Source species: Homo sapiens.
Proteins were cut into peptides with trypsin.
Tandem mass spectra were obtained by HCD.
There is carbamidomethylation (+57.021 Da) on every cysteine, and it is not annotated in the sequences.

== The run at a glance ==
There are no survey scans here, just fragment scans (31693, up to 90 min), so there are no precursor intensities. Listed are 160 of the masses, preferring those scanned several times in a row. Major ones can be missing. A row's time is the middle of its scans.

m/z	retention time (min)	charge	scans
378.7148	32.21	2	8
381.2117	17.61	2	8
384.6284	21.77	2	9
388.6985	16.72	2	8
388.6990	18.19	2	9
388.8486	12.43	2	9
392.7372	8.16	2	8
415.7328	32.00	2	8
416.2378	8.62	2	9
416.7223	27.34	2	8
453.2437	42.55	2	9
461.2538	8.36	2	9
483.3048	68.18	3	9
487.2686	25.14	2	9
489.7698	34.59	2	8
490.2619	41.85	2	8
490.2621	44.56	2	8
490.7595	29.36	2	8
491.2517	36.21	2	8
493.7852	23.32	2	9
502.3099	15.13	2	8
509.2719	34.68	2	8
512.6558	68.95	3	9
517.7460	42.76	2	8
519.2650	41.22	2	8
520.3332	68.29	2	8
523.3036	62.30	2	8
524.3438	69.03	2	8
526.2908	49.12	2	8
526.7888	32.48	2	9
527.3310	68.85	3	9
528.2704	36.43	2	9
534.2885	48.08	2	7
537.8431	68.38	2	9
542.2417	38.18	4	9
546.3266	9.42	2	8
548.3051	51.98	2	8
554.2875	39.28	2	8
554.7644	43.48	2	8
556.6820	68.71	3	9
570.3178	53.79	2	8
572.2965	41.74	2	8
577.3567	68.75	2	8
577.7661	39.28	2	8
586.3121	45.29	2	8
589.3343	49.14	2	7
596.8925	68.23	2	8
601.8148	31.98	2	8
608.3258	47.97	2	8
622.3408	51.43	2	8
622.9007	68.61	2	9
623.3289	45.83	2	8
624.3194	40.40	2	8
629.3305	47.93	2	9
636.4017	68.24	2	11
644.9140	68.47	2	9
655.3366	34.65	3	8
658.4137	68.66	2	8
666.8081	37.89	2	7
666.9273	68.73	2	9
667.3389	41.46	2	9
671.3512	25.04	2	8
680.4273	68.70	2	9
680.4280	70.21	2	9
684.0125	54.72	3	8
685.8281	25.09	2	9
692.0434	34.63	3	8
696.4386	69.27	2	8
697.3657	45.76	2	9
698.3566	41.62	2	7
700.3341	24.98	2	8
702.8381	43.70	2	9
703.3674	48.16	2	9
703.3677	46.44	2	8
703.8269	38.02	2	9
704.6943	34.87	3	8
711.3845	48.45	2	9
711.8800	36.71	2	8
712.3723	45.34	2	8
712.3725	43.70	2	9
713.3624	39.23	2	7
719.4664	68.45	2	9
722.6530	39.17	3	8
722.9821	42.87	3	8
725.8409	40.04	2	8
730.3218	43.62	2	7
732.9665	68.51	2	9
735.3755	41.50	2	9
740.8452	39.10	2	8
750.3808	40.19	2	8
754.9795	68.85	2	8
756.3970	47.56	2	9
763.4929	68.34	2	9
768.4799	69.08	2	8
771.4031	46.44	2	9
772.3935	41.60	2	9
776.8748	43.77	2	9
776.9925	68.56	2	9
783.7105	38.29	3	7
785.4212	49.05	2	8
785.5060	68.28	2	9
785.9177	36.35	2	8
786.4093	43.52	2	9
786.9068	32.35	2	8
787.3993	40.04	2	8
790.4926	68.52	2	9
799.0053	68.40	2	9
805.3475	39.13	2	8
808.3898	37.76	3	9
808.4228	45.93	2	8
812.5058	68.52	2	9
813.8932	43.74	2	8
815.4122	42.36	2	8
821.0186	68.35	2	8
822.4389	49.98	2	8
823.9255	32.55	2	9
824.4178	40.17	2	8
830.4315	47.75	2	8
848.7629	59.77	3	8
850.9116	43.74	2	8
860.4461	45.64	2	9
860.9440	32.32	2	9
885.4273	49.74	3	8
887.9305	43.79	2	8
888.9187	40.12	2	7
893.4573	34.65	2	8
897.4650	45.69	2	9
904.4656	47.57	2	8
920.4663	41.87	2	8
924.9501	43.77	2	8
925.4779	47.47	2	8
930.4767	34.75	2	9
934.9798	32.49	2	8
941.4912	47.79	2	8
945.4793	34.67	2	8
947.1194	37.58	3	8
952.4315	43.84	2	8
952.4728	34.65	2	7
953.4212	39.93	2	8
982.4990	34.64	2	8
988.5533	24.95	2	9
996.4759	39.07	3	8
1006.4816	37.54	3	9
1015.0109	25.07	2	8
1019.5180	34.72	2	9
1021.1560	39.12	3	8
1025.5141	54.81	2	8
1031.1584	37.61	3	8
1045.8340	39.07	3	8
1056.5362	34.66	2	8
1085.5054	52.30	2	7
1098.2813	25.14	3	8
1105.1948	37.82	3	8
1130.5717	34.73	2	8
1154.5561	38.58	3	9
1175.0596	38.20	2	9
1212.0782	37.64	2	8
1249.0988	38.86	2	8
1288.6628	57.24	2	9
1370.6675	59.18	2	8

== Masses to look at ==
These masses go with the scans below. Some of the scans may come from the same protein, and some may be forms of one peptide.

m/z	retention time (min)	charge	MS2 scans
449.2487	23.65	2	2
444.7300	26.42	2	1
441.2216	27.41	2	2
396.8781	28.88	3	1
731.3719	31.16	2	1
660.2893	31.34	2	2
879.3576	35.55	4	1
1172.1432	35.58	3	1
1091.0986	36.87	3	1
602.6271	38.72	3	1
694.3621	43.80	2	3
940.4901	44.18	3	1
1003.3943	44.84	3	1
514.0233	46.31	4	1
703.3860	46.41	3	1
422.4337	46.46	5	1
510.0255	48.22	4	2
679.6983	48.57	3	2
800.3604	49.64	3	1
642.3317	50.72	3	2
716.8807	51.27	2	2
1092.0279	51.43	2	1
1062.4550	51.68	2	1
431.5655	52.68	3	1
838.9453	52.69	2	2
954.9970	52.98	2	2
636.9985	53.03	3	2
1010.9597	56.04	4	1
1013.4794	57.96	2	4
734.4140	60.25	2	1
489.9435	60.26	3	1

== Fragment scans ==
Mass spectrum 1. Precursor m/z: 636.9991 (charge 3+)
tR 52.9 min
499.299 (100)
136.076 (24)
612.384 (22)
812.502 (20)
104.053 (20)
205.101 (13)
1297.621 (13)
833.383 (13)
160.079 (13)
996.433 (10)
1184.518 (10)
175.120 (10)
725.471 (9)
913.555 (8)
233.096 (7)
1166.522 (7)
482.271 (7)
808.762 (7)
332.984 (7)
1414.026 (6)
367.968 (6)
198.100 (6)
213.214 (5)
Marked peaks: 175.120 -> y_1 +R; 499.299 -> y_4 +PNL; 612.384 -> y_5 +I; 725.471 -> y_6 +L; 812.502 -> y_7 +S; 913.555 -> y_8 +T; 233.096 -> b_2 +MT; 833.383 -> b_7; 996.433 -> b_8 +Y; 1184.518 -> b_10 +TS; 1297.621 -> b_11 +L; 482.271 -> y_4-NH3; 1166.522 -> b_10-H2O; 205.101 -> a_2; 104.053 -> Imm-M; 136.076 -> Imm-Y
Best match: MTLDRSEYTSLIPNLR
How sure: very strong, 99%
Source protein: Low-density lipoprotein receptor (LDLR, P01130)

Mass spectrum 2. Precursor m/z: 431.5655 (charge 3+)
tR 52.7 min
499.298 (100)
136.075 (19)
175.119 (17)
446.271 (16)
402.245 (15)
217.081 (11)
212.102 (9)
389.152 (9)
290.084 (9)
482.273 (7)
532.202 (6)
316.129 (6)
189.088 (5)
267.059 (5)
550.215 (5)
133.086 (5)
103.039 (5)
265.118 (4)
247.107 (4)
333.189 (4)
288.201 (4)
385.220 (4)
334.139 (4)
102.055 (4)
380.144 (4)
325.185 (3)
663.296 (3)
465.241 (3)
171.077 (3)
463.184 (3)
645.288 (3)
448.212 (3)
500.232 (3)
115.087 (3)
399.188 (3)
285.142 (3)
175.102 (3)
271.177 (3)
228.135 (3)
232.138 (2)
Relative to scan 1, the neutral mass is about 616.30 Da lighter. The peaks in common include that scan's y_1 and y_4. Moved by the same mass: scan 1's b_7 to 217.081 (b_2 here).
Marked peaks: 175.119 -> y_1 +R; 288.201 -> y_2 +L; 402.245 -> y_3 +N; 499.298 -> y_4 +P; 217.081 -> b_2 +SE; 380.144 -> b_3 +Y; 271.177 -> y_2-NH3; 385.220 -> y_3-NH3; 482.273 -> y_4-NH3; 463.184 -> b_4-H2O; 550.215 -> b_5-H2O; 663.296 -> b_6-H2O; 189.088 -> a_2; 212.102 -> int PN; 228.135 -> int NL; 247.107 -> int YT-H2O; 265.118 -> int YT; 325.185 -> int IPN; 102.055 -> Imm-E; 136.075 -> Imm-Y
Best match: SEYTSLIPNLR
How sure: very strong, 99%
Source protein: Low-density lipoprotein receptor (LDLR, P01130)

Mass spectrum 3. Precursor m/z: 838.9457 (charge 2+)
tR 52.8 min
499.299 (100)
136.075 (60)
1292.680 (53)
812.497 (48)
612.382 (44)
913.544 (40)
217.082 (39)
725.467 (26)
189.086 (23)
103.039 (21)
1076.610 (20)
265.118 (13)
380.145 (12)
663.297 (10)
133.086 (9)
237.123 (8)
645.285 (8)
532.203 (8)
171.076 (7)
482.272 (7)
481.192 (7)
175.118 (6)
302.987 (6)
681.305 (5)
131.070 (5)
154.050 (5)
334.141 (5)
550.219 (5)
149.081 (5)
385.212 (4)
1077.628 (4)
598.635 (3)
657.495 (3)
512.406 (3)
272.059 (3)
Against scan 1, this peptide measures about 232.10 Da lighter. Shared peaks include that scan's y_1, y_4, y_5, y_6, y_7 and y_8.
Marked peaks: 175.118 -> y_1 +R; 499.299 -> y_4 +PNL; 612.382 -> y_5 +I; 725.467 -> y_6 +L; 812.497 -> y_7 +S; 913.544 -> y_8 +T; 1076.610 -> y_9 +Y; 1292.680 -> y_11 +SE; 482.272 -> y_4-NH3; 171.076 -> int TS-H2O; 189.086 -> int TS; 217.082 -> int SE; 237.123 -> int YT-CO; 265.118 -> int YT; 380.145 -> int SEY; 481.192 -> int SEYT; 136.075 -> Imm-Y
Best match: LDRSEYTSLIPNLR
How sure: very strong, 99%
Source protein: Low-density lipoprotein receptor (LDLR, P01130)

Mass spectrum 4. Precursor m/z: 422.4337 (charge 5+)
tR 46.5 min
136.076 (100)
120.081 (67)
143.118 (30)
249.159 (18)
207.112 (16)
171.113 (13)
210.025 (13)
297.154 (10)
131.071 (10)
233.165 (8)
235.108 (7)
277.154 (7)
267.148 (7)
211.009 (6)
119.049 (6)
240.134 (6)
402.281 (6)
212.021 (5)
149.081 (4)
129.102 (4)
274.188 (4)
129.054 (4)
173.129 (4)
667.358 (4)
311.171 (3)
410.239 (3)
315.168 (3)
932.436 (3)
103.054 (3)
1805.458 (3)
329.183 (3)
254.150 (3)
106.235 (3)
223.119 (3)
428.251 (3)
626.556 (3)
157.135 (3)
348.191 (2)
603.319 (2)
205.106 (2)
Marked peaks: 402.281 -> y_3 +VRK; 667.358 -> y_10 2+; 171.113 -> b_2 +AV; 315.168 -> b_4 +GS; 428.251 -> b_5 +I; 129.102 -> y_1-H2O; 297.154 -> b_4-H2O; 410.239 -> b_5-H2O; 143.118 -> a_2; 207.112 -> int AY-CO; 235.108 -> int AY; 249.159 -> int YL-CO; 277.154 -> int YL; 329.183 -> int GSIA; 348.191 -> int IAY; 120.081 -> Imm-F; 136.076 -> Imm-Y
Best match: AVGSIAYLFFTNRHEVRK
How sure: strong, 90%
Source protein: Low-density lipoprotein receptor (LDLR, P01130)

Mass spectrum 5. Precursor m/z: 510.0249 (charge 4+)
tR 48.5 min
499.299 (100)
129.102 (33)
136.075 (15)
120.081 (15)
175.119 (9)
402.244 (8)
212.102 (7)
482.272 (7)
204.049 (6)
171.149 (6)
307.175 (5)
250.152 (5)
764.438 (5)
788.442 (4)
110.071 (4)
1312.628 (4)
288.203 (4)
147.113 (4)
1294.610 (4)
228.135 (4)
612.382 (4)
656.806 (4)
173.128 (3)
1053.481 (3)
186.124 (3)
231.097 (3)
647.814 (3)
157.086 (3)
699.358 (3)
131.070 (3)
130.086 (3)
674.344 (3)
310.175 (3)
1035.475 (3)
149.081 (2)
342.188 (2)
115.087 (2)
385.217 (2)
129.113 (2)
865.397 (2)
Relative to scan 1, this peptide measures about 128.10 Da heavier. The peaks in common include scan 1's y_1, y_4 and y_5. Shifted by that mass: scan 1's b_10 to 1312.628 (b_11 here).
Marked peaks: 175.119 -> y_1 +R; 288.203 -> y_2 +L; 402.244 -> y_3 +N; 499.299 -> y_4 +P; 250.152 -> y_4 2+; 612.382 -> y_5 +I; 1312.628 -> b_11; 656.806 -> b_11 2+; 385.217 -> y_3-NH3; 482.272 -> y_4-NH3; 1294.610 -> b_11-H2O; 647.814 -> b_11-H2O 2+; 212.102 -> int PN; 228.135 -> int NL; 129.113 -> Imm-R; 136.075 -> Imm-Y
Best match: KMTLDRSEYTSLIPNLR
How sure: strong, 90%
Source protein: Low-density lipoprotein receptor (LDLR, P01130)

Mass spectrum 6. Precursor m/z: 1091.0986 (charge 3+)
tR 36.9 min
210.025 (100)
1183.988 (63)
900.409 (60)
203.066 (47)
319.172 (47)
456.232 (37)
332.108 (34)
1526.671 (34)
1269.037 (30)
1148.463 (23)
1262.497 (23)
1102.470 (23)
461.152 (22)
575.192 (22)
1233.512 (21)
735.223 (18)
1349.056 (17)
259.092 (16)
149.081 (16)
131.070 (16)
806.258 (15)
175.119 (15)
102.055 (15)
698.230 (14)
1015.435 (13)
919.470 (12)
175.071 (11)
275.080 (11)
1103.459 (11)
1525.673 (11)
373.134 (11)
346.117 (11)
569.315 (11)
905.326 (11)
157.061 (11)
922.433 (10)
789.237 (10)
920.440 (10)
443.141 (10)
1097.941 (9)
Marked peaks: 175.119 -> y_1 +R; 319.172 -> y_3 +GS; 456.232 -> y_4 +H; 569.315 -> y_5 +I; 900.409 -> y_8 +GNC; 1015.435 -> y_9 +D; 1102.470 -> y_10 +S; 1262.497 -> y_11 +C; 1097.941 -> y_18 2+; 1148.463 -> y_19 2+ +T; 1183.988 -> y_20 2+ +A; 1233.512 -> y_21 2+ +V; 1269.037 -> y_22 2+ +A; 1349.056 -> y_23 2+ +C; 203.066 -> b_2 +SD; 332.108 -> b_3 +E; 461.152 -> b_4 +E; 575.192 -> b_5 +N; 735.223 -> b_6 +C; 806.258 -> b_7 +A; 905.326 -> b_8 +V; 443.141 -> b_4-H2O; 789.237 -> b_7-NH3; 175.071 -> a_2; 259.092 -> int EE; 275.080 -> int NC; 346.117 -> int NCA; 373.134 -> int EEN; 102.055 -> Imm-E
Best match: SDEENCAVATCRPDEFQCSDGNCIHGSR
How sure: very strong, 99%
Source protein: Low-density lipoprotein receptor (LDLR, P01130)

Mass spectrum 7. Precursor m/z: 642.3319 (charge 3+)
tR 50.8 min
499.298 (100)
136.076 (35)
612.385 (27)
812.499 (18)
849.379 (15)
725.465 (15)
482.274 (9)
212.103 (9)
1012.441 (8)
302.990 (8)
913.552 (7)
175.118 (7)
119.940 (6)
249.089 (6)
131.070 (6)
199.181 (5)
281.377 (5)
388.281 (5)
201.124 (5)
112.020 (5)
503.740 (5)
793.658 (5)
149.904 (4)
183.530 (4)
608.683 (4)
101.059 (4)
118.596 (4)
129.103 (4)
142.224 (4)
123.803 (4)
Relative to scan 1, this peptide measures about 16.00 Da heavier. Recurring here: scan 1's y_1, y_4, y_5, y_6, y_7 and y_8. Shifted by that mass: scan 1's b_2 to 249.089, b_7 to 849.379, b_8 to 1012.441.
Marked peaks: 175.118 -> y_1 +R; 499.298 -> y_4 +PNL; 612.385 -> y_5 +I; 725.465 -> y_6 +L; 812.499 -> y_7 +S; 913.552 -> y_8 +T; 249.089 -> b_2 +M[Oxidation]T; 849.379 -> b_7; 1012.441 -> b_8 +Y; 482.274 -> y_4-NH3; 201.124 -> int SL; 212.103 -> int PN; 136.076 -> Imm-Y
Best match: M[Oxidation]TLDRSEYTSLIPNLR
How sure: very strong, 99%
Source protein: Low-density lipoprotein receptor (LDLR, P01130)

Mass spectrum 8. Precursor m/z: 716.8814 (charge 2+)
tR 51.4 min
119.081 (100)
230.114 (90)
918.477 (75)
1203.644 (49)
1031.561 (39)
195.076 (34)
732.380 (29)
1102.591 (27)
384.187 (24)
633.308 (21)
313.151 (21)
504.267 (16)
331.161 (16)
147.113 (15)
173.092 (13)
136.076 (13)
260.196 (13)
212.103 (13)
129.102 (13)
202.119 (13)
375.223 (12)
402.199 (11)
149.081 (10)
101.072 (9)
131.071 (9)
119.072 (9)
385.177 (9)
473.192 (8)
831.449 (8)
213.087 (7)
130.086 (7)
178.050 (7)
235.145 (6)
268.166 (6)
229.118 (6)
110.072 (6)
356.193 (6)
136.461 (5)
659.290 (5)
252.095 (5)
Marked peaks: 147.113 -> y_1 +K; 260.196 -> y_2 +L; 375.223 -> y_3 +D; 504.267 -> y_4 +E; 633.308 -> y_5 +E; 732.380 -> y_6 +V; 831.449 -> y_7 +V; 918.477 -> y_8 +S; 1031.561 -> y_9 +I; 1102.591 -> y_10 +A; 1203.644 -> y_11 +T; 230.114 -> b_2 +TQ; 331.161 -> b_3 +T; 402.199 -> b_4 +A; 129.102 -> y_1-H2O; 130.086 -> y_1-NH3; 212.103 -> b_2-H2O; 213.087 -> b_2-NH3; 313.151 -> b_3-H2O; 384.187 -> b_4-H2O; 202.119 -> a_2; 173.092 -> int TA; 229.118 -> int VE; 101.072 -> Imm-Q
Best match: TQTAISVVEEDLK
How sure: very strong, 99%
Source protein: Transport and Golgi organization protein 1 homolog (MIA3, Q5JRA6)

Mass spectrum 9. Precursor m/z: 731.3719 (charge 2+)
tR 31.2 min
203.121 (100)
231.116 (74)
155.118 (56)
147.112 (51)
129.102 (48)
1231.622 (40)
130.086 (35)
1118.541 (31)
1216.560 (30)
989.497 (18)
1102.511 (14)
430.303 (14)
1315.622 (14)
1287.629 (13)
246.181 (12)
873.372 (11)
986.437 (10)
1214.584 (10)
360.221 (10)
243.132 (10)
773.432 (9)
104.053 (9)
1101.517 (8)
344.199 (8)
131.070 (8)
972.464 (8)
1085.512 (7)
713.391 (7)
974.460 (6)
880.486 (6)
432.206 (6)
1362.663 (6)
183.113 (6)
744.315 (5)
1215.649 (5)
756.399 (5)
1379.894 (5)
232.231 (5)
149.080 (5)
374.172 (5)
Marked peaks: 147.112 -> y_1 +K; 246.181 -> y_2 +V; 360.221 -> y_3 +N; 989.497 -> y_8; 1118.541 -> y_9 +E; 1231.622 -> y_10 +L; 1362.663 -> y_11 +M; 231.116 -> b_2 +VM; 344.199 -> b_3 +L; 974.460 -> b_8; 1102.511 -> b_9 +Q; 1216.560 -> b_10 +N; 1315.622 -> b_11 +V; 129.102 -> y_1-H2O; 130.086 -> y_1-NH3; 756.399 -> y_6-NH3; 972.464 -> y_8-NH3; 1101.517 -> y_9-NH3; 203.121 -> a_2; 1287.629 -> a_11; 243.132 -> int LE; 374.172 -> int MLE; 104.053 -> Imm-M
Best match: VMLESEREQNVK
How sure: very strong, 99%
Source protein: Transport and Golgi organization protein 1 homolog (MIA3, Q5JRA6)

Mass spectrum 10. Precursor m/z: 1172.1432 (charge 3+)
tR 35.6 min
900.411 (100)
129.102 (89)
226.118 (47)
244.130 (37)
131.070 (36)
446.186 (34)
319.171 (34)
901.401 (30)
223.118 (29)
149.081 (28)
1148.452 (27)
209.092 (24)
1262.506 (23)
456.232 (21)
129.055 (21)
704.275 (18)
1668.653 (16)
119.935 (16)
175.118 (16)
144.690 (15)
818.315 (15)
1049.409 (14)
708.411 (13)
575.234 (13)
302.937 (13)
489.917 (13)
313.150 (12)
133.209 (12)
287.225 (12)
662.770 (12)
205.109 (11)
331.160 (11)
Against scan 6, the neutral mass is about 243.13 Da heavier. Shared peaks include that scan's y_1, y_3, y_4, y_8 and y_11. Moved by the same mass: that scan's b_3 to 575.234 (b_5 here), b_4 to 704.275 (b_6 here), b_5 to 818.315 (b_7 here), b_8 to 1148.452 (b_10 here).
Marked peaks: 175.118 -> y_1 +R; 319.171 -> y_3 +GS; 456.232 -> y_4 +H; 900.411 -> y_8; 1262.506 -> y_11 +CSD; 244.130 -> b_2 +DK; 331.160 -> b_3 +S; 446.186 -> b_4 +D; 575.234 -> b_5 +E; 704.275 -> b_6 +E; 818.315 -> b_7 +N; 1148.452 -> b_10 +CAV; 226.118 -> b_2-H2O; 313.150 -> b_3-H2O
Best match: DKSDEENCAVATCRPDEFQCSDGNCIHGSR
How sure: strong, 90%
Source protein: Low-density lipoprotein receptor (LDLR, P01130)

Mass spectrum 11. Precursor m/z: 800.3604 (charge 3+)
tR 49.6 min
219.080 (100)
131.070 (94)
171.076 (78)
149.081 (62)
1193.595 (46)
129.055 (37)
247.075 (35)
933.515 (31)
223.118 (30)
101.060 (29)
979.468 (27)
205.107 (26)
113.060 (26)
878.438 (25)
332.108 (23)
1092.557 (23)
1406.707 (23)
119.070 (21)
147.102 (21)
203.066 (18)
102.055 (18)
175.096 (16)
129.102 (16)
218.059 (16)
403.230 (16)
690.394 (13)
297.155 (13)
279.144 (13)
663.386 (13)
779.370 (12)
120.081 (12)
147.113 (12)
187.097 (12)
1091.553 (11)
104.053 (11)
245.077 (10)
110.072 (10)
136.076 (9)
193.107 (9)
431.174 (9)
Marked peaks: 147.113 -> y_1 +K; 690.394 -> y_6; 979.468 -> y_8 +CE; 1092.557 -> y_9 +L; 1193.595 -> y_10 +T; 1406.707 -> y_12 +NV; 247.075 -> b_2 +DM; 129.102 -> y_1-H2O; 219.080 -> a_2; 332.108 -> int SDE; 431.174 -> int GCVN; 102.055 -> Imm-E; 104.053 -> Imm-M; 120.081 -> Imm-F
Best match: DMSDEVGCVNVTLCEGPNKFK
How sure: strong, 90%
Source protein: Low-density lipoprotein receptor (LDLR, P01130)

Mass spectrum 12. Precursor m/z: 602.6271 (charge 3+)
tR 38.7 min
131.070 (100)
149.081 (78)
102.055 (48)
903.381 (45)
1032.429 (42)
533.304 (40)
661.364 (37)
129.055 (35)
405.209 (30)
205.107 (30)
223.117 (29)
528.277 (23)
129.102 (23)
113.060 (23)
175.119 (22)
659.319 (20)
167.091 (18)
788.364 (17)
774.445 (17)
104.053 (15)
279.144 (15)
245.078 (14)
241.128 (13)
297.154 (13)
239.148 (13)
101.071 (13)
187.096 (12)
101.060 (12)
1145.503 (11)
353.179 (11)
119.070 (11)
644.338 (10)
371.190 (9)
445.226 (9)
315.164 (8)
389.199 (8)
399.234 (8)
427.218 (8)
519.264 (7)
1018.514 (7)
Marked peaks: 175.119 -> y_1 +R; 405.209 -> y_3 +TE; 533.304 -> y_4 +K; 661.364 -> y_5 +Q; 774.445 -> y_6 +L; 1018.514 -> y_8 +DE; 399.234 -> b_3 +RIE; 528.277 -> b_4 +E; 659.319 -> b_5 +M; 788.364 -> b_6 +E; 903.381 -> b_7 +D; 1032.429 -> b_8 +E; 1145.503 -> b_9 +L; 644.338 -> y_5-NH3; 353.179 -> int ELQ-H2O; 371.190 -> int ELQ; 101.071 -> Imm-Q; 102.055 -> Imm-E; 104.053 -> Imm-M
Best match: RIEEMEDELQKTER
How sure: very strong, 99%
Source protein: Transport and Golgi organization protein 1 homolog (MIA3, Q5JRA6)

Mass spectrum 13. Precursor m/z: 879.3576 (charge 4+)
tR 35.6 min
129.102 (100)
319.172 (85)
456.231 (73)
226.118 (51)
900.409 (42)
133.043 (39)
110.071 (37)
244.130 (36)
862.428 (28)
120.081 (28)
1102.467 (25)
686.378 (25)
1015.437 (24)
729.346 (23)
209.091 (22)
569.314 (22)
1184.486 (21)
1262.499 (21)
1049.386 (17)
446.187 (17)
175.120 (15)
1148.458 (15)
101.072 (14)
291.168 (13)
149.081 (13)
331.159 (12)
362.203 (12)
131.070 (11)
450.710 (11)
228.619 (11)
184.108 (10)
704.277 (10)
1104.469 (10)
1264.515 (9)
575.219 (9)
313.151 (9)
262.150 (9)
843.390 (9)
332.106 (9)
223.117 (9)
The same neutral mass as scan 10, in a different charge state and at about the same time. Recurring here: scan 10's b_4, b_6, b_10, y_1, y_3, y_4, y_8 and y_11.
Marked peaks: 175.120 -> y_1 +R; 262.150 -> y_2 +S; 319.172 -> y_3 +G; 456.231 -> y_4 +H; 228.619 -> y_4 2+; 569.314 -> y_5 +I; 729.346 -> y_6 +C; 843.390 -> y_7 +N; 900.409 -> y_8 +G; 450.710 -> y_8 2+; 1015.437 -> y_9 +D; 1102.467 -> y_10 +S; 1262.499 -> y_11 +C; 244.130 -> b_2 +DK; 331.159 -> b_3 +S; 446.187 -> b_4 +D; 704.277 -> b_6 +EE; 1049.386 -> b_9 +NCA; 1148.458 -> b_10 +V; 226.118 -> b_2-H2O; 313.151 -> b_3-H2O; 101.072 -> Imm-Q; 110.071 -> Imm-H; 120.081 -> Imm-F; 133.043 -> Imm-C(cam)
Best match: DKSDEENCAVATCRPDEFQCSDGNCIHGSR
How sure: very strong, 99%
Source protein: Low-density lipoprotein receptor (LDLR, P01130)

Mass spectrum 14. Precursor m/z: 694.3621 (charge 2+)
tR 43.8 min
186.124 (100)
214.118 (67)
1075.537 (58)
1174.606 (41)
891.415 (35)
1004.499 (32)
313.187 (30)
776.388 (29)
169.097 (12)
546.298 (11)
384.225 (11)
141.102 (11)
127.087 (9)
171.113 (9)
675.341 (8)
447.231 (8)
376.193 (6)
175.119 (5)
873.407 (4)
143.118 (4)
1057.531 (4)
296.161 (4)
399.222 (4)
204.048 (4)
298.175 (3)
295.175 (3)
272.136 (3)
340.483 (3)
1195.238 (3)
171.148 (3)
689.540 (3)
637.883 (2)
Marked peaks: 175.119 -> y_1 +R; 376.193 -> y_3 +SN; 447.231 -> y_4 +A; 546.298 -> y_5 +V; 675.341 -> y_6 +E; 776.388 -> y_7 +T; 891.415 -> y_8 +D; 1004.499 -> y_9 +L; 1075.537 -> y_10 +A; 1174.606 -> y_11 +V; 214.118 -> b_2 +NV; 313.187 -> b_3 +V; 384.225 -> b_4 +A; 272.136 -> y_2-NH3; 873.407 -> y_8-H2O; 1057.531 -> y_10-H2O; 295.175 -> b_3-H2O; 296.161 -> b_3-NH3; 186.124 -> a_2; 143.118 -> int VA-CO; 171.113 -> int VA; 399.222 -> int VALD
Best match: NVVALDTEVASNR
How sure: very strong, 99%
Source protein: Low-density lipoprotein receptor (LDLR, P01130)

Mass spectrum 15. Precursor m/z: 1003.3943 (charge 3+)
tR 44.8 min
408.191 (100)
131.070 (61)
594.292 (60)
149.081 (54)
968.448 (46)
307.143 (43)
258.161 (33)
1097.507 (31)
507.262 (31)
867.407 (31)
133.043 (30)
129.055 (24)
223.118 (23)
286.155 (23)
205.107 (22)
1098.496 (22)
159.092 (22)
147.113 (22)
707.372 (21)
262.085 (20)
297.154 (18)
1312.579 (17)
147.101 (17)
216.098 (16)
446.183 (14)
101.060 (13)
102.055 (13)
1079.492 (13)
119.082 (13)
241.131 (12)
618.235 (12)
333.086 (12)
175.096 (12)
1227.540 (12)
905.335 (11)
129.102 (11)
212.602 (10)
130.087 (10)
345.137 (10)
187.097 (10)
Marked peaks: 147.113 -> y_1 +K; 307.143 -> y_2 +C; 408.191 -> y_3 +T; 507.262 -> y_4 +V; 594.292 -> y_5 +S; 707.372 -> y_6 +L; 867.407 -> y_7 +C; 968.448 -> y_8 +T; 1097.507 -> y_9 +E; 1312.579 -> y_11 +SQ; 286.155 -> b_2 +WV; 446.183 -> b_3 +C; 618.235 -> b_5 +DG; 905.335 -> b_8 +SAE; 129.102 -> y_1-H2O; 130.087 -> y_1-NH3; 1079.492 -> y_9-H2O; 258.161 -> a_2; 216.098 -> int SQ; 262.085 -> int TC; 333.086 -> int CDG; 102.055 -> Imm-E; 133.043 -> Imm-C(cam); 159.092 -> Imm-W
Best match: WVCDGSAECQDGSDESQETCLSVTCK
How sure: very strong, 99%
Source protein: Low-density lipoprotein receptor (LDLR, P01130)

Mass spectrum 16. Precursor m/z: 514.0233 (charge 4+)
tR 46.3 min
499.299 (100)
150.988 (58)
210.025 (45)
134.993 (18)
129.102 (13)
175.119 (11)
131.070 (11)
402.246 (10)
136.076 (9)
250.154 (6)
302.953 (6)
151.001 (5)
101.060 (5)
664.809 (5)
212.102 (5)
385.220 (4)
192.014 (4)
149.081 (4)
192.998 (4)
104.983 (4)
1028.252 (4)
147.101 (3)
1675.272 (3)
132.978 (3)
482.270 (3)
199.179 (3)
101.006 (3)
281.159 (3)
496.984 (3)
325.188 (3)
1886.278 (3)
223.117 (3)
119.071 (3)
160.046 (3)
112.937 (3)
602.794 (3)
Against scan 5, this peptide measures about 15.99 Da heavier. The peaks in common include that scan's y_1, y_3, y_4 and y_4 2+. Moved by the same mass, divided by the ion's charge: scan 5's b_11 2+ to 664.809.
Marked peaks: 175.119 -> y_1 +R; 402.246 -> y_3 +NL; 499.299 -> y_4 +P; 250.154 -> y_4 2+; 664.809 -> b_11 2+; 385.220 -> y_3-NH3; 482.270 -> y_4-NH3; 325.188 -> int IPN; 136.076 -> Imm-Y
Best match: KM[Oxidation]TLDRSEYTSLIPNLR
How sure: strong, 90%
Source protein: Low-density lipoprotein receptor (LDLR, P01130)

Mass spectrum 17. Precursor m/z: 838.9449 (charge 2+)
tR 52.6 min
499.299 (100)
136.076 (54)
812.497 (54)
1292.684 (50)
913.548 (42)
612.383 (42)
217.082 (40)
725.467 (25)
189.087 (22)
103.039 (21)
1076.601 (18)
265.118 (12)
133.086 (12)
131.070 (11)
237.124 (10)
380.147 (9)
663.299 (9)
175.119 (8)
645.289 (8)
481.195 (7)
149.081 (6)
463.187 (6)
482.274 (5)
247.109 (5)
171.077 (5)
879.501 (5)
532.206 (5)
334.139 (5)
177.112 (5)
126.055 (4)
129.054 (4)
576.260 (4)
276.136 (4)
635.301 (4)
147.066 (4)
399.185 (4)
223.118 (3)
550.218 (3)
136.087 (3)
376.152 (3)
Same precursor as scan 3 and at about the same time. The peaks in common include that scan's y_1, y_4, y_5, y_6, y_7, y_8, y_9 and y_11.
Marked peaks: 175.119 -> y_1 +R; 499.299 -> y_4 +PNL; 612.383 -> y_5 +I; 725.467 -> y_6 +L; 812.497 -> y_7 +S; 913.548 -> y_8 +T; 1076.601 -> y_9 +Y; 1292.684 -> y_11 +SE; 482.274 -> y_4-NH3; 171.077 -> int TS-H2O; 189.087 -> int TS; 217.082 -> int SE; 237.124 -> int YT-CO; 247.109 -> int YT-H2O; 265.118 -> int YT; 380.147 -> int SEY; 481.195 -> int SEYT; 136.076 -> Imm-Y
Best match: LDRSEYTSLIPNLR
How sure: strong, 90%
Source protein: Low-density lipoprotein receptor (LDLR, P01130)

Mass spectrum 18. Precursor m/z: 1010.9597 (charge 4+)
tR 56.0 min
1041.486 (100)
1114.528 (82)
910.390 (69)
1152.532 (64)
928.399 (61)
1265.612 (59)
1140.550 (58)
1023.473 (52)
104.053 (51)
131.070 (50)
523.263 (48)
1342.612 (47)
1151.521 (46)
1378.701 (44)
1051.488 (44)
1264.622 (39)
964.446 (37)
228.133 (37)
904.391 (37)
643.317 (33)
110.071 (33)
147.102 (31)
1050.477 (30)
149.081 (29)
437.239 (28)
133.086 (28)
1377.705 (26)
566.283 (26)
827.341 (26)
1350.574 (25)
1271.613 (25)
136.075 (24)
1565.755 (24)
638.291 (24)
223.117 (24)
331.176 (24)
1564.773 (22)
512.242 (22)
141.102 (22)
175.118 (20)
Marked peaks: 175.118 -> y_1 +R; 523.263 -> y_4 +NFS; 638.291 -> y_5 +D; 904.391 -> y_7 +HE; 1114.528 -> y_9 +PL; 928.399 -> b_9; 1041.486 -> b_10 +L; 1140.550 -> b_11 +V; 910.390 -> b_9-H2O; 1023.473 -> b_10-H2O; 512.242 -> b_10-H2O 2+; 228.133 -> int GLG; 437.239 -> int PPLE; 566.283 -> int PPLEE; 104.053 -> Imm-M; 110.071 -> Imm-H
Best match: HSTAEETATLVMAPPLEEGLGGAMEEM[Oxidation]QPLHEDNFSR
How sure: weak, 50%
Close rivals: HSTAEETATLVMAPPLEEGLGGAM[Oxidation]EEMQPLHEDNFSR (weak, 40%)
The fragments leave the site open.
Source protein: Transport and Golgi organization protein 1 homolog (MIA3, Q5JRA6)

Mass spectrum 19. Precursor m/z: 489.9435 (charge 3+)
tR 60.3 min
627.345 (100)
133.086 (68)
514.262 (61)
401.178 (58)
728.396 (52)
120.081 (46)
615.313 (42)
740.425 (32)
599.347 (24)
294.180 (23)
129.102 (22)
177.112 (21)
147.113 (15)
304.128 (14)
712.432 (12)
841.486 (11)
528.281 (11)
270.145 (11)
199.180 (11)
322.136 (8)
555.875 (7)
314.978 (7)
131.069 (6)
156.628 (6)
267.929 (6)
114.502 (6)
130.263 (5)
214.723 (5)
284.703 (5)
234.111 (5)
Marked peaks: 147.113 -> y_1 +K; 294.180 -> y_2 +F; 528.281 -> y_4 +SF; 615.313 -> y_5 +S; 728.396 -> y_6 +I; 841.486 -> y_7 +I; 401.178 -> b_3 +RED; 514.262 -> b_4 +L; 627.345 -> b_5 +L; 740.425 -> b_6 +I; 129.102 -> y_1-H2O; 599.347 -> a_5; 712.432 -> a_6; 120.081 -> Imm-F
Best match: REDLLIISSFFK
How sure: very strong, 99%
Source protein: Transport and Golgi organization protein 1 homolog (MIA3, Q5JRA6)

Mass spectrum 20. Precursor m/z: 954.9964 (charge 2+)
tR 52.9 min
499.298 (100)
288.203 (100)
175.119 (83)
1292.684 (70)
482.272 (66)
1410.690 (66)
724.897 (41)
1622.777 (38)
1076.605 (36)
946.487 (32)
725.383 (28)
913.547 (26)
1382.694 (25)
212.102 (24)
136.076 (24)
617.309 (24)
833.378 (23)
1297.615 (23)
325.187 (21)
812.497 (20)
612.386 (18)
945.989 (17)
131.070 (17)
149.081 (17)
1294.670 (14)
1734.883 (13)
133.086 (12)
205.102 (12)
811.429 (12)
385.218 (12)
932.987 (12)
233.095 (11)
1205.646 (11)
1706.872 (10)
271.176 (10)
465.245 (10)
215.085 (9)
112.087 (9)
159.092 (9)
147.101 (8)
The same neutral mass as scan 1, in a different charge state and at about the same time. Recurring here: scan 1's b_2, b_7, b_11, y_1, y_4, y_5, y_7 and y_8.
Marked peaks: 175.119 -> y_1 +R; 288.203 -> y_2 +L; 499.298 -> y_4 +PN; 612.386 -> y_5 +I; 812.497 -> y_7 +SL; 913.547 -> y_8 +T; 1076.605 -> y_9 +Y; 1205.646 -> y_10 +E; 1292.684 -> y_11 +S; 724.897 -> y_12 2+ +R; 233.095 -> b_2 +MT; 617.309 -> b_5 +LDR; 833.378 -> b_7 +SE; 1297.615 -> b_11; 1410.690 -> b_12 +I; 1734.883 -> b_15 +PNL; 271.176 -> y_2-NH3; 385.218 -> y_3-NH3; 482.272 -> y_4-NH3; 215.085 -> b_2-H2O; 205.102 -> a_2; 1382.694 -> a_12; 1706.872 -> a_15; 945.989 -> precursor-H2O 2+; 946.487 -> precursor-NH3 2+; 212.102 -> int PN; 325.187 -> int IPN; 112.087 -> Imm-R-NH3; 136.076 -> Imm-Y
Best match: MTLDRSEYTSLIPNLR
How sure: very strong, 99%
Source protein: Low-density lipoprotein receptor (LDLR, P01130)

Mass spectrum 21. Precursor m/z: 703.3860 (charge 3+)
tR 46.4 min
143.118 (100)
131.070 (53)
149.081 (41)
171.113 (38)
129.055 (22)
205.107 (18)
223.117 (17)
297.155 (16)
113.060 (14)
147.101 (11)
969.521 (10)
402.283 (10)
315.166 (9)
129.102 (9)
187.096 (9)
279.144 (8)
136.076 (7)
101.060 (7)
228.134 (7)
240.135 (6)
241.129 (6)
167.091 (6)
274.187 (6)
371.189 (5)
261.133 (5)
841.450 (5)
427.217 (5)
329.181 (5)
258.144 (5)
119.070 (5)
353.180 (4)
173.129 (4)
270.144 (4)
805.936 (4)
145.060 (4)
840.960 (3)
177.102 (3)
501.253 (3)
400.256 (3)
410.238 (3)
The same neutral mass as scan 4, in a different charge state and at about the same time. The peaks in common include that scan's b_2, b_4 and y_3.
Marked peaks: 402.283 -> y_3 +VRK; 840.960 -> y_13 2+; 969.521 -> y_16 2+ +GSI; 171.113 -> b_2 +AV; 228.134 -> b_3 +G; 315.166 -> b_4 +S; 129.102 -> y_1-H2O; 297.155 -> b_4-H2O; 410.238 -> b_5-H2O; 143.118 -> a_2; 145.060 -> int GS; 240.135 -> int GSI-H2O; 258.144 -> int GSI; 329.181 -> int GSIA; 136.076 -> Imm-Y
Best match: AVGSIAYLFFTNRHEVRK
How sure: strong, 90%
Source protein: Low-density lipoprotein receptor (LDLR, P01130)

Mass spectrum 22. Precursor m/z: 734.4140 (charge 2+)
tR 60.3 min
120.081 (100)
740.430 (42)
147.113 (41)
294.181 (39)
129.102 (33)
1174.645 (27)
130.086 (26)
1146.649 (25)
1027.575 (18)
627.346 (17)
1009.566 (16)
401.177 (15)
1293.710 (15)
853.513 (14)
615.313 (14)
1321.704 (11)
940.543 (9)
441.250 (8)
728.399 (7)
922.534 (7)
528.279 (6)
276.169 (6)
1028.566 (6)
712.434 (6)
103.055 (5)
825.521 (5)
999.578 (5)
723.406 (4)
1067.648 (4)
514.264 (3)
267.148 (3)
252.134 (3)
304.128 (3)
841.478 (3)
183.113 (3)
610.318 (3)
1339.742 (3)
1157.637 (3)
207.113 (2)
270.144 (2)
The same neutral mass as scan 19, at another charge and at about the same time. Recurring here: scan 19's b_5, b_6, y_1, y_2, y_4, y_5, y_6 and y_7.
Marked peaks: 147.113 -> y_1 +K; 294.181 -> y_2 +F; 441.250 -> y_3 +F; 528.279 -> y_4 +S; 615.313 -> y_5 +S; 728.399 -> y_6 +I; 841.478 -> y_7 +I; 1067.648 -> y_9 +LL; 401.177 -> b_3 +RED; 514.264 -> b_4 +L; 627.346 -> b_5 +L; 740.430 -> b_6 +I; 853.513 -> b_7 +I; 940.543 -> b_8 +S; 1027.575 -> b_9 +S; 1174.645 -> b_10 +F; 1321.704 -> b_11 +F; 129.102 -> y_1-H2O; 130.086 -> y_1-NH3; 276.169 -> y_2-H2O; 1293.710 -> y_11-H2O; 610.318 -> b_5-NH3; 723.406 -> b_6-NH3; 922.534 -> b_8-H2O; 1009.566 -> b_9-H2O; 712.434 -> a_6; 825.521 -> a_7; 999.578 -> a_9; 1146.649 -> a_10; 120.081 -> Imm-F
Best match: REDLLIISSFFK
How sure: very strong, 99%
Source protein: Transport and Golgi organization protein 1 homolog (MIA3, Q5JRA6)

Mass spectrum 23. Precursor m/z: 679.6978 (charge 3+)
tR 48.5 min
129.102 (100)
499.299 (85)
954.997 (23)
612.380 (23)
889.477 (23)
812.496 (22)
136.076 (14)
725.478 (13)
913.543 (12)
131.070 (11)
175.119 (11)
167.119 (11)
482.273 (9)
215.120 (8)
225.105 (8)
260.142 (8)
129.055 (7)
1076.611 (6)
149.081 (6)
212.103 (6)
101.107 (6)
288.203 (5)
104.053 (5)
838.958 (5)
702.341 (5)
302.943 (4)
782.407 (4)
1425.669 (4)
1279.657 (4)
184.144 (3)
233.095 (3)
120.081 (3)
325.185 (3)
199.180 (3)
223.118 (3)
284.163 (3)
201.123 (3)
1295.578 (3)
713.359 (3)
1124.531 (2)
The same neutral mass as scan 5, in a different charge state and at about the same time. Recurring here: scan 5's y_1, y_2, y_4 and y_5.
Marked peaks: 175.119 -> y_1 +R; 288.203 -> y_2 +L; 499.299 -> y_4 +PN; 612.380 -> y_5 +I; 725.478 -> y_6 +L; 812.496 -> y_7 +S; 913.543 -> y_8 +T; 1076.611 -> y_9 +Y; 782.407 -> y_13 2+; 838.958 -> y_14 2+ +L; 889.477 -> y_15 2+ +T; 954.997 -> y_16 2+ +M; 260.142 -> b_2 +KM; 1124.531 -> b_9; 713.359 -> b_12 2+ +TSL; 482.273 -> y_4-NH3; 1295.578 -> b_11-NH3; 101.107 -> a_1; 201.123 -> int SL; 212.103 -> int PN; 233.095 -> int MT; 325.185 -> int IPN; 104.053 -> Imm-M; 136.076 -> Imm-Y
Best match: KMTLDRSEYTSLIPNLR
How sure: very strong, 99%
Source protein: Low-density lipoprotein receptor (LDLR, P01130)

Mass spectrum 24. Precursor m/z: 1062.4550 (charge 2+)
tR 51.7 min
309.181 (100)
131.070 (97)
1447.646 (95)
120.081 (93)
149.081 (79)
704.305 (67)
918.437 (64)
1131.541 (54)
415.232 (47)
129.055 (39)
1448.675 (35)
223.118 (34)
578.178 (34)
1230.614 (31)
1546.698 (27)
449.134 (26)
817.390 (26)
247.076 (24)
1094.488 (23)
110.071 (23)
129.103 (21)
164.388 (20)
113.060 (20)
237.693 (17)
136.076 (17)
Relative to scan 11, the neutral mass is about 275.16 Da lighter. The peaks in common include scan 11's b_2. Moved by the same mass: that scan's y_6 to 415.232 (y_4 here), y_8 to 704.305 (y_6 here), y_9 to 817.390 (y_7 here), y_10 to 918.437 (y_8 here), y_12 to 1131.541 (y_10 here).
Marked peaks: 415.232 -> y_4; 704.305 -> y_6 +CE; 817.390 -> y_7 +L; 918.437 -> y_8 +T; 1131.541 -> y_10 +NV; 1230.614 -> y_11 +V; 247.076 -> b_2 +DM; 449.134 -> b_4 +SD; 578.178 -> b_5 +E; 129.103 -> y_1-H2O
Best match: DMSDEVGCVNVTLCEGPNK
How sure: very strong, 99%
Source protein: Low-density lipoprotein receptor (LDLR, P01130)

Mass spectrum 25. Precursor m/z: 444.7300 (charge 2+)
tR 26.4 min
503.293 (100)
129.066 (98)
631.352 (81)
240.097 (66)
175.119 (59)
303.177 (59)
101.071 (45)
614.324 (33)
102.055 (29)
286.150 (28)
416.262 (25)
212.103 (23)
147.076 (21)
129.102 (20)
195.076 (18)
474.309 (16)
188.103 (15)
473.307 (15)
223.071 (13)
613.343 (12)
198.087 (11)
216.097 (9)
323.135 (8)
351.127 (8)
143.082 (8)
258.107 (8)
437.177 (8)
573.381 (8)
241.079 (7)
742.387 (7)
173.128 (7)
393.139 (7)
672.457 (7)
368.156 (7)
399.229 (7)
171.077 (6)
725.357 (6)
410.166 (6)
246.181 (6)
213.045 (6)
Marked peaks: 175.119 -> y_1 +R; 303.177 -> y_2 +Q; 416.262 -> y_3 +L; 503.293 -> y_4 +S; 631.352 -> y_5 +Q; 258.107 -> b_2 +EQ; 286.150 -> y_2-NH3; 613.343 -> y_5-H2O; 614.324 -> y_5-NH3; 742.387 -> y_6-NH3; 240.097 -> b_2-H2O; 241.079 -> b_2-NH3; 368.156 -> b_3-H2O; 102.055 -> a_1; 188.103 -> int QS-CO; 198.087 -> int QS-H2O; 216.097 -> int QS; 101.071 -> Imm-Q
Best match: EQQSLQR
How sure: very strong, 98%
Source protein: Transport and Golgi organization protein 1 homolog (MIA3, Q5JRA6)

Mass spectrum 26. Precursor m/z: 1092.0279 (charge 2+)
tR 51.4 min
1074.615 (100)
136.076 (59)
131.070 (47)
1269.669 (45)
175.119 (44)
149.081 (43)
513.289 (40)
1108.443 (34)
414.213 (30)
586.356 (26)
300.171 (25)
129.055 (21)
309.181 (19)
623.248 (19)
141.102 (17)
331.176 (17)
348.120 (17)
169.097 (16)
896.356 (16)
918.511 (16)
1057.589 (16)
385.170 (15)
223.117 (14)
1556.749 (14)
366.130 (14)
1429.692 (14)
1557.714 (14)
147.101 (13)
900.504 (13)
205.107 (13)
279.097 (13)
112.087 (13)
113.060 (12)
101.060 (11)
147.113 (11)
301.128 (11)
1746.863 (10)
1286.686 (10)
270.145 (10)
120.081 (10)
Marked peaks: 175.119 -> y_1 +R; 1074.615 -> y_9; 1286.686 -> y_11 +PD; 623.248 -> b_5; 896.356 -> b_7 +LC; 1108.443 -> b_9 +PD; 513.289 -> y_4-NH3; 1057.589 -> y_9-NH3; 1269.669 -> y_11-NH3; 1429.692 -> y_12-NH3; 112.087 -> Imm-R-NH3; 120.081 -> Imm-F; 136.076 -> Imm-Y
Best match: IGYECLCPDGFQLVAQRR isolated at M+1
How sure: weak, 60%
Source protein: Low-density lipoprotein receptor (LDLR, P01130), if the peptide is right

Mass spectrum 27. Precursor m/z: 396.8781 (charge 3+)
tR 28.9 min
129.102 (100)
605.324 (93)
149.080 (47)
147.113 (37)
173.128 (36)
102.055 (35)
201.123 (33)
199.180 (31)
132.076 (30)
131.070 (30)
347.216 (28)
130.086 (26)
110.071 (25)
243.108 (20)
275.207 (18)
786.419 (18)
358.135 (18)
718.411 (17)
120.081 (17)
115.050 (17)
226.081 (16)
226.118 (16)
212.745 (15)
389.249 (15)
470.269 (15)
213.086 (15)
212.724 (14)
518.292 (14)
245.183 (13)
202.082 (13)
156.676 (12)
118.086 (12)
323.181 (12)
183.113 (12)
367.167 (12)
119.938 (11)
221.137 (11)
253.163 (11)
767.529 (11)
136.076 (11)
Marked peaks: 147.113 -> y_1 +K; 275.207 -> y_2 +K; 389.249 -> y_3 +N; 518.292 -> y_4 +E; 605.324 -> y_5 +S; 718.411 -> y_6 +I; 243.108 -> b_2 +NQ; 358.135 -> b_3 +D; 129.102 -> y_1-H2O; 130.086 -> y_1-NH3; 226.081 -> b_2-NH3; 102.055 -> Imm-E
Best match: NQDLISENKK
How sure: very strong, 99%
Source protein: Transport and Golgi organization protein 1 homolog (MIA3, Q5JRA6)

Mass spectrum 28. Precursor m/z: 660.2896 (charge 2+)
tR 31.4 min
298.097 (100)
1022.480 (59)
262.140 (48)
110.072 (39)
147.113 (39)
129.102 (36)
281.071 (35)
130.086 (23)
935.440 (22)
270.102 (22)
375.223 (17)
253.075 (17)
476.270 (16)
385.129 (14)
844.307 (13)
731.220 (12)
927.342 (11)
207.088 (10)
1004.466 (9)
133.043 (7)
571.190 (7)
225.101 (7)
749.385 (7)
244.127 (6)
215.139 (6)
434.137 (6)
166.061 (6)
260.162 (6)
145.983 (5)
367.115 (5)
Marked peaks: 147.113 -> y_1 +K; 262.140 -> y_2 +D; 375.223 -> y_3 +L; 476.270 -> y_4 +T; 749.385 -> y_6 +CI; 935.440 -> y_8 +GE; 1022.480 -> y_9 +S; 298.097 -> b_2 +CH; 385.129 -> b_3 +S; 571.190 -> b_5 +GE; 731.220 -> b_6 +C; 844.307 -> b_7 +I; 129.102 -> y_1-H2O; 130.086 -> y_1-NH3; 244.127 -> y_2-H2O; 1004.466 -> y_9-H2O; 367.115 -> b_3-H2O; 927.342 -> b_8-H2O; 133.043 -> a_1; 270.102 -> a_2; 215.139 -> int IT; 434.137 -> int SGEC; 110.072 -> Imm-H
Best match: CHSGECITLDK
How sure: very strong, 99%
Source protein: Low-density lipoprotein receptor (LDLR, P01130)

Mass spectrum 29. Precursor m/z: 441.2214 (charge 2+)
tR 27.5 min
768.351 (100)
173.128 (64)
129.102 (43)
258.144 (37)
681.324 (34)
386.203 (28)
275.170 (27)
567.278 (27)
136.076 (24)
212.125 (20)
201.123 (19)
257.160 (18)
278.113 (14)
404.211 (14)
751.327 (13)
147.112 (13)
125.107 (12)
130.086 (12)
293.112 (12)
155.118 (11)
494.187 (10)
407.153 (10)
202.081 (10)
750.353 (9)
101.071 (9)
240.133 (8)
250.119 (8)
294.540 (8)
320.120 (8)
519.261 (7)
Marked peaks: 147.112 -> y_1 +K; 275.170 -> y_2 +Q; 404.211 -> y_3 +E; 567.278 -> y_4 +Y; 681.324 -> y_5 +N; 768.351 -> y_6 +S; 201.123 -> b_2 +LS; 129.102 -> y_1-H2O; 130.086 -> y_1-NH3; 257.160 -> y_2-H2O; 258.144 -> y_2-NH3; 386.203 -> y_3-H2O; 751.327 -> y_6-NH3; 173.128 -> a_2; 202.081 -> int SN; 250.119 -> int NY-CO; 278.113 -> int NY; 293.112 -> int YE; 407.153 -> int NYE; 494.187 -> int SNYE; 101.071 -> Imm-Q; 136.076 -> Imm-Y
Best match: LSNYEQK
How sure: very strong, 99%
Source protein: Transport and Golgi organization protein 1 homolog (MIA3, Q5JRA6)

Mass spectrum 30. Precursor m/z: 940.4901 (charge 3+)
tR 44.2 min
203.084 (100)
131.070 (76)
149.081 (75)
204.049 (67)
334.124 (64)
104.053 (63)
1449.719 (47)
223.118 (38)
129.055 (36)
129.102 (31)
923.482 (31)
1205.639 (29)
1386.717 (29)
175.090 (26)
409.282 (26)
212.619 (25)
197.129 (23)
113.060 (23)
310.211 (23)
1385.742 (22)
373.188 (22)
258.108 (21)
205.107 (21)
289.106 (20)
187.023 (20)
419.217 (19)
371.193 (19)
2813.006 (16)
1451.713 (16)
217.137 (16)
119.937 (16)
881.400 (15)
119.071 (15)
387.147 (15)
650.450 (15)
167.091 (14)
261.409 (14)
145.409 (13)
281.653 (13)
Marked peaks: 1205.639 -> y_11; 1449.719 -> y_13 +PM[Oxidation]; 203.084 -> b_2 +MA; 334.124 -> b_3 +M; 175.090 -> a_2; 310.211 -> int PVI; 371.193 -> int LQE; 373.188 -> int MLQ; 387.147 -> int QEE; 409.282 -> int PVIV; 104.053 -> Imm-M
Best match: MAMLQEEPVIVKPM[Oxidation]PGKPNTQNPPR isolated at M+1
How sure: weak, 55%
Source protein: Transport and Golgi organization protein 1 homolog (MIA3, Q5JRA6), if the peptide is right

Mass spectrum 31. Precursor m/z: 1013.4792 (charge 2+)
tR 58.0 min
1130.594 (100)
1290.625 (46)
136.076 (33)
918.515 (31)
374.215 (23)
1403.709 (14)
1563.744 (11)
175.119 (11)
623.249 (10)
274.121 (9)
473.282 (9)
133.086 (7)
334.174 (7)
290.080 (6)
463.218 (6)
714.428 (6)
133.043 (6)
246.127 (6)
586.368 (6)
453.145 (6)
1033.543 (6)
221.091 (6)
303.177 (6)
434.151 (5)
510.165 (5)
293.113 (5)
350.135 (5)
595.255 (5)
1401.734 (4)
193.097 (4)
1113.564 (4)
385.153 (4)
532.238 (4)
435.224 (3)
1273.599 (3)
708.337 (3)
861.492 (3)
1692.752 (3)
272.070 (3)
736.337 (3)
Marked peaks: 175.119 -> y_1 +R; 303.177 -> y_2 +Q; 374.215 -> y_3 +A; 473.282 -> y_4 +V; 586.368 -> y_5 +L; 714.428 -> y_6 +Q; 861.492 -> y_7 +F; 918.515 -> y_8 +G; 1033.543 -> y_9 +D; 1130.594 -> y_10 +P; 1290.625 -> y_11 +C; 1403.709 -> y_12 +L; 1563.744 -> y_13 +C; 334.174 -> b_3 +IGY; 463.218 -> b_4 +E; 623.249 -> b_5 +C; 736.337 -> b_6 +L; 1113.564 -> y_10-NH3; 1273.599 -> y_11-NH3; 435.224 -> a_4; 595.255 -> a_5; 708.337 -> a_6; 193.097 -> int GY-CO; 221.091 -> int GY; 246.127 -> int CL-CO; 272.070 -> int EC-H2O; 274.121 -> int CL; 290.080 -> int EC; 293.113 -> int YE; 350.135 -> int GYE; 434.151 -> int CLC; 453.145 -> int YEC; 510.165 -> int GYEC; 133.043 -> Imm-C(cam); 136.076 -> Imm-Y
Best match: IGYECLCPDGFQLVAQR
How sure: very strong, 99%
Source protein: Low-density lipoprotein receptor (LDLR, P01130)

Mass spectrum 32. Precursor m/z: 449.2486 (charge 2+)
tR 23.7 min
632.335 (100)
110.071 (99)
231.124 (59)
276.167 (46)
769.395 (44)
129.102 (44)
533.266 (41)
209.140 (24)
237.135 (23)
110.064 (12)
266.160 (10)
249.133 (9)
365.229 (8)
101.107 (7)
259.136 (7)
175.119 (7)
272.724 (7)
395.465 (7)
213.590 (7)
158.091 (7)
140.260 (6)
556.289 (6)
Marked peaks: 175.119 -> y_1 +R; 276.167 -> y_2 +T; 533.266 -> y_4 +QE; 632.335 -> y_5 +V; 769.395 -> y_6 +H; 266.160 -> b_2 +KH; 365.229 -> b_3 +V; 158.091 -> y_1-NH3; 259.136 -> y_2-NH3; 249.133 -> b_2-NH3; 101.107 -> a_1; 209.140 -> int HV-CO; 237.135 -> int HV; 110.071 -> Imm-H
Best match: KHVQETR
How sure: very strong, 99%
Source protein: Transport and Golgi organization protein 1 homolog (MIA3, Q5JRA6)

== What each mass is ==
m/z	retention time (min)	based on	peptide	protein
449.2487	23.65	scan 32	KHVQETR	MIA3
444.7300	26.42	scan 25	EQQSLQR	MIA3
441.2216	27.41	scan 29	LSNYEQK	MIA3
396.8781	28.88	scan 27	NQDLISENKK	MIA3
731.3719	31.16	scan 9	VMLESEREQNVK	MIA3
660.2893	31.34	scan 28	CHSGECITLDK	LDLR
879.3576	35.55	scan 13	DKSDEENCAVATCRPDEFQCSDGNCIHGSR	LDLR
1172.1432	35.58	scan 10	DKSDEENCAVATCRPDEFQCSDGNCIHGSR	LDLR
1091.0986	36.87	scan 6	SDEENCAVATCRPDEFQCSDGNCIHGSR	LDLR
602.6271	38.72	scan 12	RIEEMEDELQKTER	MIA3
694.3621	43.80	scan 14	NVVALDTEVASNR	LDLR
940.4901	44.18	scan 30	MAMLQEEPVIVKPM[Oxidation]PGKPNTQNPPR isolated at M+1 (uncertain)	MIA3, if the peptide is right
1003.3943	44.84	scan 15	WVCDGSAECQDGSDESQETCLSVTCK	LDLR
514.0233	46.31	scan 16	KM[Oxidation]TLDRSEYTSLIPNLR	LDLR
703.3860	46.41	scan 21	AVGSIAYLFFTNRHEVRK	LDLR
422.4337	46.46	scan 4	AVGSIAYLFFTNRHEVRK	LDLR
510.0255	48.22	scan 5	KMTLDRSEYTSLIPNLR	LDLR
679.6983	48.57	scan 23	KMTLDRSEYTSLIPNLR	LDLR
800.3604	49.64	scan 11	DMSDEVGCVNVTLCEGPNKFK	LDLR
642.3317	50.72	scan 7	M[Oxidation]TLDRSEYTSLIPNLR	LDLR
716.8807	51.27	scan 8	TQTAISVVEEDLK	MIA3
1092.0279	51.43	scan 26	IGYECLCPDGFQLVAQRR isolated at M+1 (uncertain)	LDLR, if the peptide is right
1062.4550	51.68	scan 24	DMSDEVGCVNVTLCEGPNK	LDLR
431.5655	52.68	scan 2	SEYTSLIPNLR	LDLR
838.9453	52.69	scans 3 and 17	LDRSEYTSLIPNLR	LDLR
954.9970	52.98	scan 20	MTLDRSEYTSLIPNLR	LDLR
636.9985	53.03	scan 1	MTLDRSEYTSLIPNLR	LDLR
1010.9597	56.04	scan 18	HSTAEETATLVMAPPLEEGLGGAMEEM[Oxidation]QPLHEDNFSR (site uncertain)	MIA3
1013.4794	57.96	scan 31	IGYECLCPDGFQLVAQR	LDLR
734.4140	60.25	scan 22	REDLLIISSFFK	MIA3
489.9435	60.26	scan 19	REDLLIISSFFK	MIA3

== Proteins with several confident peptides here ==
- Scans 1, 2, 3, 4, 5, 6, 7, 10, 11, 13, 14, 15, 16, 17, 20, 21, 23, 24, 28 and 31: 13 peptides of Low-density lipoprotein receptor (LDLR, P01130). These scans cover residues 44-69, 224-253, 263-294, 334-350 and 394-440 of its 860 residues. Scan 26 may belong here too.
- Scans 8, 9, 12, 18, 19, 22, 25, 27, 29 and 32: 9 peptides of Transport and Golgi organization protein 1 homolog (MIA3, Q5JRA6). These scans cover residues 920-938, 1032-1068, 1234-1240, 1246-1252, 1288-1309, 1460-1472 and 1572-1585 of its 1907 residues. Scan 30 may belong here too.